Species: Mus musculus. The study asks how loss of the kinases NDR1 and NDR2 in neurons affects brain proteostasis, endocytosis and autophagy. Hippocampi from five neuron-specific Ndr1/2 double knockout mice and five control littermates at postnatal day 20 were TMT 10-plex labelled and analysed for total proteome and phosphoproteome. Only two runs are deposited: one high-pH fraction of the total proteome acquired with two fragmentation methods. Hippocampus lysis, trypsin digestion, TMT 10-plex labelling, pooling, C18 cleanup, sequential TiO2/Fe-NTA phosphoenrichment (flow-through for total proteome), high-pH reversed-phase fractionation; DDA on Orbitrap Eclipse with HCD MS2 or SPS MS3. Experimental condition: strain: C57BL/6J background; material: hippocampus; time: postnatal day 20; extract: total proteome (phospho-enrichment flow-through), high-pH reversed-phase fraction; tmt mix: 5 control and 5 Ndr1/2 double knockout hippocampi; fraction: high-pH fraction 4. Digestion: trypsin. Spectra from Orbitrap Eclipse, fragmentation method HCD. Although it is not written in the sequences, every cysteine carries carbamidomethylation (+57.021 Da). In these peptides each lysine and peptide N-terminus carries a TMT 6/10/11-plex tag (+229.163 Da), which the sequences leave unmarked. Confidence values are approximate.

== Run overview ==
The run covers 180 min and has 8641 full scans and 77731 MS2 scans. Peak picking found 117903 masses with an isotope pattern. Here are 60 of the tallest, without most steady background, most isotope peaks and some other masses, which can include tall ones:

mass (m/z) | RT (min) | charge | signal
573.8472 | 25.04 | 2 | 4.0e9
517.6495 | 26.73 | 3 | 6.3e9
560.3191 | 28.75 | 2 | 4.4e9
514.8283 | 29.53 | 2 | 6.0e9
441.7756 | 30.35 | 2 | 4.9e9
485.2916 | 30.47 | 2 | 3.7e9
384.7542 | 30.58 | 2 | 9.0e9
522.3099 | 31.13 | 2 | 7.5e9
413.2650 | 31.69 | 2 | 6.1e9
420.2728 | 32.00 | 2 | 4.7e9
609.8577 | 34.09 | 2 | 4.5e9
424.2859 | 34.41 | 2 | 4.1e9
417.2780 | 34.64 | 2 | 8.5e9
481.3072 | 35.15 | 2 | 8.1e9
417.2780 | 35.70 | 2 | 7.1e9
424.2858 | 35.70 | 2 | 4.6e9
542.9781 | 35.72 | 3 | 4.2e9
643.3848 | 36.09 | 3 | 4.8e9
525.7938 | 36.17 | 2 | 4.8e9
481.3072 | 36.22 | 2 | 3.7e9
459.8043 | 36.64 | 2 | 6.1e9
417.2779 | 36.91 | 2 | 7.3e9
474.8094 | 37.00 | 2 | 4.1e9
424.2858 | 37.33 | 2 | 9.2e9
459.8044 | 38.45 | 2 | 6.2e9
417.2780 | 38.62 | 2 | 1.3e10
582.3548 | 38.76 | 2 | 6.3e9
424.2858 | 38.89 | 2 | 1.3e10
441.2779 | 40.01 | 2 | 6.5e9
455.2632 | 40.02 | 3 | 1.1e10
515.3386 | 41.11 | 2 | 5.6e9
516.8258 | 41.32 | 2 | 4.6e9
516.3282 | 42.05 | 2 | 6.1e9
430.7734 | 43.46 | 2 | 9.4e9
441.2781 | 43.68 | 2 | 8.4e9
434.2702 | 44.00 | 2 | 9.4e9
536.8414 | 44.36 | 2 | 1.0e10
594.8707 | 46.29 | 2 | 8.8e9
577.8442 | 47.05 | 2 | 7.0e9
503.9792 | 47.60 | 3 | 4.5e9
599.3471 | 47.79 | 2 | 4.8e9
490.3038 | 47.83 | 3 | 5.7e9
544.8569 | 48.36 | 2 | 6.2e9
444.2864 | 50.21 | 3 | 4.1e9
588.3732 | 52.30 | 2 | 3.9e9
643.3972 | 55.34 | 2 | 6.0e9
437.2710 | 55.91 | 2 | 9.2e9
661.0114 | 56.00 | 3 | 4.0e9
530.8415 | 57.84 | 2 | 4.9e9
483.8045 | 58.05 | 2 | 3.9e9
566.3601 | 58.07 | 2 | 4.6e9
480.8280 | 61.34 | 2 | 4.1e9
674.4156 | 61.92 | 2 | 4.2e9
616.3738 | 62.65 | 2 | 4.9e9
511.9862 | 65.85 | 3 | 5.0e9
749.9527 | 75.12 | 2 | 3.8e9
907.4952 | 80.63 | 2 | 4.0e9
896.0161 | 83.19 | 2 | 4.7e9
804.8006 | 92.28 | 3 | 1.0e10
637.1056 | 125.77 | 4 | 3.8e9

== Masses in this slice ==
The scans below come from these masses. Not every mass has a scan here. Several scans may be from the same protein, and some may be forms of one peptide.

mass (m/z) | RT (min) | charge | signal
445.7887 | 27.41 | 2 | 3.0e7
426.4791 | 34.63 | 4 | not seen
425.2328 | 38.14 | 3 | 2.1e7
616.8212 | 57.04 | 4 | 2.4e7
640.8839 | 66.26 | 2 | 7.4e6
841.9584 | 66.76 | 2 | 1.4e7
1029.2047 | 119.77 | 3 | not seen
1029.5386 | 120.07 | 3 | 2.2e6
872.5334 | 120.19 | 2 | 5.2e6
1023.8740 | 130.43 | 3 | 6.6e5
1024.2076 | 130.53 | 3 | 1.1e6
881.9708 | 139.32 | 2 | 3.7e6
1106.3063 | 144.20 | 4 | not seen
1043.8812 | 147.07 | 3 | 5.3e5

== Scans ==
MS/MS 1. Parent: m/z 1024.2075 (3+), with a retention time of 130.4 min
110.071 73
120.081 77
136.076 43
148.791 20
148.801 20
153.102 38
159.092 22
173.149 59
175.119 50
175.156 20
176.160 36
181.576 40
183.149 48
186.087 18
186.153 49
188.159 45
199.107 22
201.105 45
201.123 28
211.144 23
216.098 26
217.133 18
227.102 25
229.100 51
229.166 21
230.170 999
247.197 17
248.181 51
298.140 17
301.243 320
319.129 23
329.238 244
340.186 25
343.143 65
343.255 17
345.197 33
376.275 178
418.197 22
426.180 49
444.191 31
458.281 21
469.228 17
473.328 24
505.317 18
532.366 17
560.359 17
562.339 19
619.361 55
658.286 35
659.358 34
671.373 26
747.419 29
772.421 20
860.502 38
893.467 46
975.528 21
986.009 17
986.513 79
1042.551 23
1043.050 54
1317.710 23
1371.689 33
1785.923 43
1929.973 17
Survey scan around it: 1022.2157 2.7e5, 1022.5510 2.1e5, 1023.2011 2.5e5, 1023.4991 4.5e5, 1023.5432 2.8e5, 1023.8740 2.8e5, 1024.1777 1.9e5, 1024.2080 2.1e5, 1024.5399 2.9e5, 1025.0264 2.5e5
Interpreted peaks: 376.275 y1 +K; 505.317 y2 +E; 562.339 y3 +G; 619.361 y4 +G; 747.419 y5 +Q; 860.502 y6 +L; 975.528 y7 +D; 1317.710 y9 +WR; 659.358 y9^2; 1785.923 y13; 893.467 y13^2; 986.009 y15^2 +GQ; 1042.551 y16^2 +L; 329.238 b1 +V; 671.373 b4 +PMN; 772.421 b5 +T; 986.513 b7 +VD; 301.243 a1; 340.186 PIE internal; 343.143 PMN internal; 444.191 PMNT internal; 469.228 PIEE internal; 658.286 PMNTVD internal; 159.092 immonium W; 230.170 intact tag; 1043.050 y16^2 isotope
Best hit: VPMNTVDLGQPIEEWRDLQGGEK with an M+1 precursor (99%)
From: Synaptotagmin-2 (Syt2, P46097)

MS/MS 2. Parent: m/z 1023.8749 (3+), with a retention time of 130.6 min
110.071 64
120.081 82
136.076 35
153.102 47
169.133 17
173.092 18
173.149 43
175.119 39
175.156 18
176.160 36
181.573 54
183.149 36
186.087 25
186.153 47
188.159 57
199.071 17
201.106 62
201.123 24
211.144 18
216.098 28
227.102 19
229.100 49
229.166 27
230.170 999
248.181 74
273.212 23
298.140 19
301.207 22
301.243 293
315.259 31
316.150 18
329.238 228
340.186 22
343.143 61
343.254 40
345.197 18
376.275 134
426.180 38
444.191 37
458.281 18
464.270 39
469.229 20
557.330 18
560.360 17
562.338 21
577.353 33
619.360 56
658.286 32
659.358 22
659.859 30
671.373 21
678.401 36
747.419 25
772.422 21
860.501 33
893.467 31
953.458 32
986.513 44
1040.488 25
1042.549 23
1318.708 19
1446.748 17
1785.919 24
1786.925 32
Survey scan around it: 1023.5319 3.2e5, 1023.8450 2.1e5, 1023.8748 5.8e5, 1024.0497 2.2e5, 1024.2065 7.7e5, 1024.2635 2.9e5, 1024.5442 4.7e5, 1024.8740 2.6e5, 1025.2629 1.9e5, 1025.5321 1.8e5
Interpreted peaks: 376.275 y1 +K; 562.338 y3 +GE; 619.360 y4 +G; 747.419 y5 +Q; 860.501 y6 +L; 659.358 y9^2 +WRD; 1446.748 y10 +E; 1785.919 y13 +PIE; 893.467 y13^2; 1042.549 y16^2 +LGQ; 329.238 b1 +V; 557.330 b3 +PM; 671.373 b4 +N; 772.422 b5 +T; 986.513 b7 +VD; 301.243 a1; 298.140 TVD-H2O internal; 316.150 TVD internal; 340.186 PIE internal; 343.143 PMN internal; 444.191 PMNT internal; 469.229 PIEE internal; 658.286 PMNTVD internal; 230.170 intact tag; 659.859 y9^2 isotope; 1786.925 y13 isotope
Best hit: VPMNTVDLGQPIEEWRDLQGGEK (99%)
From: Synaptotagmin-2 (Syt2, P46097)

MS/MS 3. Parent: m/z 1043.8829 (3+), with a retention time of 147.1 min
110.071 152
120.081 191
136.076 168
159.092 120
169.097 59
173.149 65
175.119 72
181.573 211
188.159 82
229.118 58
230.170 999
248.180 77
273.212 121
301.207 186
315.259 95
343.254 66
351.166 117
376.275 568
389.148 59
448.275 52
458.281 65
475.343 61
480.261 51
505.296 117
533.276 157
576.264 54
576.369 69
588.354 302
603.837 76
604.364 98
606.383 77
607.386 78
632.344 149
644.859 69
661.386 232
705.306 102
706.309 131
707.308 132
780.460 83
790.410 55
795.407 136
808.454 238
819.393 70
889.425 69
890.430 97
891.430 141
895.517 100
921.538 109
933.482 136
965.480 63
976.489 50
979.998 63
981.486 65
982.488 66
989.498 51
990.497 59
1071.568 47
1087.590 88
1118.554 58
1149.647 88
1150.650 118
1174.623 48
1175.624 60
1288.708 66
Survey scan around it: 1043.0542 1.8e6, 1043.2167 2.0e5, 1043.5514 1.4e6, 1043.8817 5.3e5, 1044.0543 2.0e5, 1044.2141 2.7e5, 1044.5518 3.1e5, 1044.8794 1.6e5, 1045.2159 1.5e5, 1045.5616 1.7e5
Interpreted peaks: 376.275 y1 +K; 1087.590 y7; 1174.623 y8 +S; 990.497 y15^2; 301.207 b1 +A; 448.275 b2 +F; 505.296 b3 +G; 604.364 b4 +V; 661.386 b5 +G; 808.454 b6 +F; 921.538 b7 +I; 1149.647 b9 +LD; 981.486 y15-H2O^2; 273.212 a1; 576.369 a4; 780.460 a6; 120.081 immonium F; 136.076 immonium Y; 230.170 intact tag; 1150.650 b9 isotope; 1175.624 y8 isotope
Best hit: AFGVGFILDYGVEEDLSPEEAERK with an M+1 precursor (90%)
From: Proline dehydrogenase 1, mitochondrial (Prodh, Q9WU79)

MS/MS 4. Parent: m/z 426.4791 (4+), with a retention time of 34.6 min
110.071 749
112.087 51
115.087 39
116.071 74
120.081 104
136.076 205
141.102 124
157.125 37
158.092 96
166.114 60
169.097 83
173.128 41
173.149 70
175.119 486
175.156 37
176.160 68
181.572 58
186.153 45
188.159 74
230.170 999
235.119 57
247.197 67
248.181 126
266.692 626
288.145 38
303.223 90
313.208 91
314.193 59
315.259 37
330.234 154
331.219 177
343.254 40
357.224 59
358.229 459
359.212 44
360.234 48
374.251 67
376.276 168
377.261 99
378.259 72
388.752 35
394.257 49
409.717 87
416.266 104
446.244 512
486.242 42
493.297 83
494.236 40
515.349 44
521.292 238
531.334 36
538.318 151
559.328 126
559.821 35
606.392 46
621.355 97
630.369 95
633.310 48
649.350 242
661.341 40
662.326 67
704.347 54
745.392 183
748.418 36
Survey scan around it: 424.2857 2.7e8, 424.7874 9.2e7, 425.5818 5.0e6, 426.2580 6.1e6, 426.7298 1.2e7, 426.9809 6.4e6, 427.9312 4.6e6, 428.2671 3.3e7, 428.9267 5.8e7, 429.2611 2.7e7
Interpreted peaks: 175.119 y1 +R; 331.219 y2 +R; 166.114 y2^2; 446.244 y3 +D; 409.717 y7^2; 358.229 b1 +Q; 521.292 b2 +Y; 649.350 b3 +Q; 748.418 b4 +V; 158.092 y1-NH3; 313.208 y2-H2O; 314.193 y2-NH3; 486.242 y4-NH3; 633.310 y5-NH3; 704.347 y6-NH3; 330.234 a1; 493.297 a2; 621.355 a3; 141.102 PA-CO internal; 169.097 PA internal; 235.119 HP internal; 110.071 immonium H; 112.087 immonium R-NH3; 120.081 immonium F; 136.076 immonium Y; 230.170 intact tag
Best hit: QYQVHPAFGDRR (99%)
From: Proline dehydrogenase 1, mitochondrial (Prodh, Q9WU79)

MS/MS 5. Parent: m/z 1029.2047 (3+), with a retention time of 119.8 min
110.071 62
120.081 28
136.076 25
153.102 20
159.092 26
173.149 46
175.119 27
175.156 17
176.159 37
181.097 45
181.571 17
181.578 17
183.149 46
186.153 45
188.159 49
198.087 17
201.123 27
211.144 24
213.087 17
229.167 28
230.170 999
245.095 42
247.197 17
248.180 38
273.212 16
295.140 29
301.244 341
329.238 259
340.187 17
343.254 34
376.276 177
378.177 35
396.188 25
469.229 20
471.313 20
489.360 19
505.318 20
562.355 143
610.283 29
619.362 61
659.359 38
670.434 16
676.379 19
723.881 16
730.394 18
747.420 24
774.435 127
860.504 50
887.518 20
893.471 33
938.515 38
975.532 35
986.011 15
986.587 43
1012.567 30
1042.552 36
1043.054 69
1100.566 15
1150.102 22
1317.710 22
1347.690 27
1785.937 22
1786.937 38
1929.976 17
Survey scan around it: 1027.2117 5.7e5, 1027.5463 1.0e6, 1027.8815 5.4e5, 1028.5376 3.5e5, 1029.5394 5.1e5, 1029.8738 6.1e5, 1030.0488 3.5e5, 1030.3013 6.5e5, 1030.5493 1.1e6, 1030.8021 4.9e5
Against scan 2, the neutral mass is about 15.99 Da heavier. The peaks in common include that scan's y1, y4, y5, y6, y9^2, y13, y13^2 and y16^2.
Interpreted peaks: 376.276 y1 +K; 505.318 y2 +E; 619.362 y4 +GG; 747.420 y5 +Q; 860.504 y6 +L; 975.532 y7 +D; 1317.710 y9 +WR; 659.359 y9^2; 723.881 y10^2 +E; 1785.937 y13 +PIE; 893.471 y13^2; 986.011 y15^2 +GQ; 1042.552 y16^2 +L; 329.238 b1 +V; 730.394 y5-NH3; 938.515 b7-CH4SO; 301.244 a1; 340.187 PIE internal; 469.229 PIEE internal; 159.092 immonium W; 230.170 intact tag; 1043.054 y16^2 isotope; 1786.937 y13 isotope
Best hit: VPM(ox)NTVDLGQPIEEWRDLQGGEK (99%)
From: Synaptotagmin-2 (Syt2, P46097)

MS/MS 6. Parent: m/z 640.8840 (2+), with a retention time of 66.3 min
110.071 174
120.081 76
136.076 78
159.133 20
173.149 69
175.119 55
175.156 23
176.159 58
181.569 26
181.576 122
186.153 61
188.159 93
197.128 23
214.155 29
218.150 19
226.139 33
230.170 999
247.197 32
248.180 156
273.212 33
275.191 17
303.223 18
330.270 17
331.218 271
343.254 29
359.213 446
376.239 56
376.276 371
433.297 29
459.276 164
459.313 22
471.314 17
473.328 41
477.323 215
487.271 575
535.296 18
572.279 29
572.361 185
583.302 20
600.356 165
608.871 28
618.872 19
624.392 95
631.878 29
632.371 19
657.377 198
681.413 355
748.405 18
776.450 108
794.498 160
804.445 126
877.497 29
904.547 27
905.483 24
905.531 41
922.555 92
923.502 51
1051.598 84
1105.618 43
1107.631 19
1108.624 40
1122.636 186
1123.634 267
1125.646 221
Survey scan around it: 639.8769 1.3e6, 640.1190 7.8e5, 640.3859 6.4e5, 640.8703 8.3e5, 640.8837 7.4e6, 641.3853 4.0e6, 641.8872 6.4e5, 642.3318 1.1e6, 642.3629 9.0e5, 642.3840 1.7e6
Interpreted peaks: 376.276 y1 +K; 477.323 y2 +T; 624.392 y3 +F; 681.413 y4 +G; 794.498 y5 +I; 922.555 y6 +Q; 359.213 b1 +E; 487.271 b2 +Q; 600.356 b3 +I; 657.377 b4 +G; 804.445 b5 +F; 459.313 y2-H2O; 904.547 y6-H2O; 905.531 y6-NH3; 331.218 a1; 459.276 a2; 572.361 a3; 776.450 a5; 631.878 parent-H2O^2; 632.371 parent-NH3^2; 120.081 immonium F; 230.170 intact tag
Best hit: EQIGFTK (99%)
From: Oligophrenin-1 (Ophn1, Q99J31)

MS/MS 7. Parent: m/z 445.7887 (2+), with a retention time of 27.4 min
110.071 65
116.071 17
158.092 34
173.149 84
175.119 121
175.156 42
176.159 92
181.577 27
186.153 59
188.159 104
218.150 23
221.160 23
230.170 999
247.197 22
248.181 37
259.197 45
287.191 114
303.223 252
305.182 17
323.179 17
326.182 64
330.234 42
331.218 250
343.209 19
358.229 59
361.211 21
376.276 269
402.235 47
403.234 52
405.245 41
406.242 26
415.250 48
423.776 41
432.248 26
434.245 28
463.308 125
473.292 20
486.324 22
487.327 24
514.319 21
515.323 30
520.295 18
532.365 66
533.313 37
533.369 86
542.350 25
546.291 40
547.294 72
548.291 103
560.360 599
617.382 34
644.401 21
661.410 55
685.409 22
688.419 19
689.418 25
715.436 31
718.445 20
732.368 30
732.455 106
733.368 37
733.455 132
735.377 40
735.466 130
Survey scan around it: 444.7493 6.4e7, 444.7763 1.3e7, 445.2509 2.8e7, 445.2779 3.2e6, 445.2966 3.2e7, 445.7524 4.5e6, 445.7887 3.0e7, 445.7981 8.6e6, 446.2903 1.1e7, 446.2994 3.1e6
Interpreted peaks: -
Best hit: unidentified

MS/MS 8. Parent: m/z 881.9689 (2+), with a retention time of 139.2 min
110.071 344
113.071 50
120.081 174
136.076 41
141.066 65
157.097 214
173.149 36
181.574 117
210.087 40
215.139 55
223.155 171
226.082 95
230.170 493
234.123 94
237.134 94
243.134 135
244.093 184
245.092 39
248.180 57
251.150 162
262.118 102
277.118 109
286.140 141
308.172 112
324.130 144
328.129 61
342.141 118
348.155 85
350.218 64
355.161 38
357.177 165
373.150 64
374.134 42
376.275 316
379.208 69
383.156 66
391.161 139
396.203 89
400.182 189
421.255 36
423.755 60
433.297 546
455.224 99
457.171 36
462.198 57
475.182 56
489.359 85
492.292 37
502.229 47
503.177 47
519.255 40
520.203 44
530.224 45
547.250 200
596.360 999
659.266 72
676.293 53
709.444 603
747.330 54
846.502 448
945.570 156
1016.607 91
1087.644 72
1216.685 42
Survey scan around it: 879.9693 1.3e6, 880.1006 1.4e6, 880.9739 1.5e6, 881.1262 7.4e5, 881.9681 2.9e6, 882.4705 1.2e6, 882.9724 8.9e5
Interpreted peaks: 520.203 y4; 945.570 b6; 503.177 y4-NH3; 120.081 immonium F; 230.170 intact tag
Best hit: IRAEVFNALDDDR (30%)
From: Centrosomal protein 20 (Cep20, Q9CZS3), if the peptide is right

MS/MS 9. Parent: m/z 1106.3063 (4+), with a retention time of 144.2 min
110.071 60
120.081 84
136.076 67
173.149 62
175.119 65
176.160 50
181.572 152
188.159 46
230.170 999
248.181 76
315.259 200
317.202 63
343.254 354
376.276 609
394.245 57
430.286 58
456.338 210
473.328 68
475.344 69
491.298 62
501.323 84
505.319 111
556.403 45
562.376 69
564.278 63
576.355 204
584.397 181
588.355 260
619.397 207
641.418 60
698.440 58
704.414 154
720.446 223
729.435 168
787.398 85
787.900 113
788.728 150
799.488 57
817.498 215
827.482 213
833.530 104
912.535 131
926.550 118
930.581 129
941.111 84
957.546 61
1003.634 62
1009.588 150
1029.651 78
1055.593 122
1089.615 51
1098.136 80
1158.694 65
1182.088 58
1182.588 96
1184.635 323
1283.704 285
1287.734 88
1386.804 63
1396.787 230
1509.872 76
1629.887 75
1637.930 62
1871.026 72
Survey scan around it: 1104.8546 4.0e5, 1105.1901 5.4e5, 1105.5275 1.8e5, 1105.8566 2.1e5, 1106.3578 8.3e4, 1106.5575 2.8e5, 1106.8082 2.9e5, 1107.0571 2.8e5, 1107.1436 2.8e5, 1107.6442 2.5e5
Interpreted peaks: 376.276 y1 +K; 475.344 y2 +V; 562.376 y3 +S; 619.397 y4 +G; 720.446 y5 +T; 833.530 y6 +L; 1003.634 y8 +GL; 317.202 b1 +S; 430.286 b2 +L; 501.323 b3 +A; 729.435 b5 +LD; 957.546 b7 +ID; 787.398 b12^2; 1182.088 b18^2; 473.328 a3; 120.081 immonium F; 136.076 immonium Y; 230.170 intact tag; 787.900 b12^2 isotope; 1182.588 b18^2 isotope
Best hit: SLALDIDRDTEDQNRYLDGM(ox)DSDFTSVTGLLTGSVK (90%)
From: BET1-like protein (Bet1l, O35153)

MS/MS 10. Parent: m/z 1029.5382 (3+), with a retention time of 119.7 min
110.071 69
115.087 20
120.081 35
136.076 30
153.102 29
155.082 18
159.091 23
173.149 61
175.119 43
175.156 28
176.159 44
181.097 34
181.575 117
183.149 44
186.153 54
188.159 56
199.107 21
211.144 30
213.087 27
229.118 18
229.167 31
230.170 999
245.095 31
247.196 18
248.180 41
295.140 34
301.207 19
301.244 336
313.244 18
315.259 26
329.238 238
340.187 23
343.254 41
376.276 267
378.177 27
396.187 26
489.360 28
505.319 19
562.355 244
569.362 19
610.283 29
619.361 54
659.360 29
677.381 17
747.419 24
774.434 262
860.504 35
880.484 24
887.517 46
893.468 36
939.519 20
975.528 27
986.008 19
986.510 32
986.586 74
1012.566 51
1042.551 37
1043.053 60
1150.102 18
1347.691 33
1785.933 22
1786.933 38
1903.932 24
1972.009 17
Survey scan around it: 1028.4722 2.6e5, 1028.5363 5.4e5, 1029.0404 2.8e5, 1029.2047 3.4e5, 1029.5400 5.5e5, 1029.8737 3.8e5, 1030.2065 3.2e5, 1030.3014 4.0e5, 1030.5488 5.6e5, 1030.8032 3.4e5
Interpreted peaks: 376.276 y1 +K; 505.319 y2 +E; 619.361 y4 +GG; 747.419 y5 +Q; 860.504 y6 +L; 975.528 y7 +D; 659.360 y9^2 +WR; 1785.933 y13; 893.468 y13^2; 986.008 y15^2 +GQ; 1042.551 y16^2 +L; 329.238 b1 +V; 301.244 a1; 340.187 PIE internal; 159.091 immonium W; 230.170 intact tag; 986.510 y15^2 isotope; 1043.053 y16^2 isotope; 1786.933 y13 isotope
Best hit: VPM(ox)NTVDLGQPIEEWRDLQGGEK with an M+1 precursor (95%)
From: Synaptotagmin-2 (Syt2, P46097)

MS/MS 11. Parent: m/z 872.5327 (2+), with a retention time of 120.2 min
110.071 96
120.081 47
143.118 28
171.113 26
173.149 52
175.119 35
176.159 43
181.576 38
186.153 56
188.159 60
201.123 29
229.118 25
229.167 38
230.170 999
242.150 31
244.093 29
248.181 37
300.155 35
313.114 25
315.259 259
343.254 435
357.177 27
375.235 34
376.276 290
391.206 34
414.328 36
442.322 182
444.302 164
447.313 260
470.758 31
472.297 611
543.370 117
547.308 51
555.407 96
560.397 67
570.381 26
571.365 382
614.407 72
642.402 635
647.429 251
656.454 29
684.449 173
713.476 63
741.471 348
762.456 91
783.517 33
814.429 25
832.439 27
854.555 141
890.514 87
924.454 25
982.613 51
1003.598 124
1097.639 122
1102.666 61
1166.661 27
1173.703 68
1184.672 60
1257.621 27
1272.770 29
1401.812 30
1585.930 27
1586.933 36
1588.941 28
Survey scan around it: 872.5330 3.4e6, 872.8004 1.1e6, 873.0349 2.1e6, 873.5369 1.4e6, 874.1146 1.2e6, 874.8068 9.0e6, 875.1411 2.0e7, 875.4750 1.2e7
Interpreted peaks: 376.276 y1 +K; 447.313 y2 +A; 560.397 y3 +I; 647.429 y4 +S; 762.456 y5 +D; 890.514 y6 +Q; 1003.598 y7 +L; 1102.666 y8 +V; 1173.703 y9 +A; 1272.770 y10 +V; 1401.812 y11 +E; 343.254 b1 +L; 472.297 b2 +E; 571.365 b3 +V; 642.402 b4 +A; 741.471 b5 +V; 854.555 b6 +L; 982.613 b7 +Q; 1097.639 b8 +D; 1184.672 b9 +S; 1166.661 b9-H2O; 315.259 a1; 444.302 a2; 543.370 a3; 614.407 a4; 713.476 a5; 143.118 VA-CO internal; 171.113 VA internal; 201.123 SI internal; 229.118 EV internal; 242.150 LQ internal; 244.093 QD internal; 300.155 EVA internal; 357.177 LQD internal; 230.170 intact tag
Best hit: LEVAVLQDSIAK (99%)
From: Proline dehydrogenase 1, mitochondrial (Prodh, Q9WU79)

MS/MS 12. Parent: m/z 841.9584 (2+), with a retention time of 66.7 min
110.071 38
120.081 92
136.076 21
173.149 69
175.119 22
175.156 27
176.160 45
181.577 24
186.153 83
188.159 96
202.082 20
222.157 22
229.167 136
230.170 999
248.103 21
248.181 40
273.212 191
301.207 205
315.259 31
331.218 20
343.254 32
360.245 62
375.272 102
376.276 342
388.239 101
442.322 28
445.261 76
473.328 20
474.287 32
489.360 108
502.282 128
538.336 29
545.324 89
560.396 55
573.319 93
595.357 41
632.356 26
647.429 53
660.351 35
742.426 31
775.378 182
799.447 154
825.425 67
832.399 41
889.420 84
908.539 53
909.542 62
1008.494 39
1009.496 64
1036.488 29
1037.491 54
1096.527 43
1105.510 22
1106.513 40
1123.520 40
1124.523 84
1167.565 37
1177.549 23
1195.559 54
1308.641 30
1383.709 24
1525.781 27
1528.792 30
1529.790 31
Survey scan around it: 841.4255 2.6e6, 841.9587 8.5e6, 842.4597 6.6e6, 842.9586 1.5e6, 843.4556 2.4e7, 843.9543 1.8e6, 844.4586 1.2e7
Interpreted peaks: 376.276 y1 +K; 489.360 y2 +I; 560.396 y3 +A; 647.429 y4 +S; 908.539 y7 +GGF; 301.207 b1 +A; 388.239 b2 +S; 445.261 b3 +G; 502.282 b4 +G; 573.319 b5 +A; 660.351 b6 +S; 775.378 b7 +D; 832.399 b8 +G; 889.420 b9 +G; 1036.488 b10 +F; 1123.520 b11 +S; 1105.510 b11-H2O; 273.212 a1; 360.245 a2; 474.287 a4; 545.324 a5; 632.356 a6; 1008.494 a10; 202.082 SGG internal; 120.081 immonium F; 230.170 intact tag
Best hit: ASGGASDGGFSAIK (99%)
From: Proline dehydrogenase 1, mitochondrial (Prodh, Q9WU79)

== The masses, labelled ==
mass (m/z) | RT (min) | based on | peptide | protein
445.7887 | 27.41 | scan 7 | unassigned | -
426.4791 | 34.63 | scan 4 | QYQVHPAFGDRR | Prodh
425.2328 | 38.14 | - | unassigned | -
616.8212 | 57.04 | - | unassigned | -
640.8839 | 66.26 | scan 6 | EQIGFTK | Ophn1
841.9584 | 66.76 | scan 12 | ASGGASDGGFSAIK | Prodh
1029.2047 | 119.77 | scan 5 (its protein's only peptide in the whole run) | VPM(ox)NTVDLGQPIEEWRDLQGGEK | Syt2 (rests on one peptide)
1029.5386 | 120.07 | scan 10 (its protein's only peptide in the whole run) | VPM(ox)NTVDLGQPIEEWRDLQGGEK with an M+1 precursor | Syt2 (rests on one peptide)
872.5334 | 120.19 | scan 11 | LEVAVLQDSIAK | Prodh
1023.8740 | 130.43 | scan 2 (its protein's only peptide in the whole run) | VPMNTVDLGQPIEEWRDLQGGEK | Syt2 (rests on one peptide)
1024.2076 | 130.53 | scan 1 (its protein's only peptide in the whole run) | VPMNTVDLGQPIEEWRDLQGGEK with an M+1 precursor | Syt2 (rests on one peptide)
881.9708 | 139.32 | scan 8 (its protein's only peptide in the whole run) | IRAEVFNALDDDR (only a guess) | Cep20, if the peptide is right (rests on one peptide)
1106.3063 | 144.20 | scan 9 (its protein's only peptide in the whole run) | SLALDIDRDTEDQNRYLDGM(ox)DSDFTSVTGLLTGSVK | Bet1l (rests on one peptide)
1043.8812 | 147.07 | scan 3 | AFGVGFILDYGVEEDLSPEEAERK with an M+1 precursor | Prodh

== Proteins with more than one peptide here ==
- Scans 3, 4, 11 and 12: 4 peptides of Proline dehydrogenase 1, mitochondrial (Prodh, Q9WU79). These scans cover residues 134-157, 179-190, 220-233 and 276-287 of its 599 residues.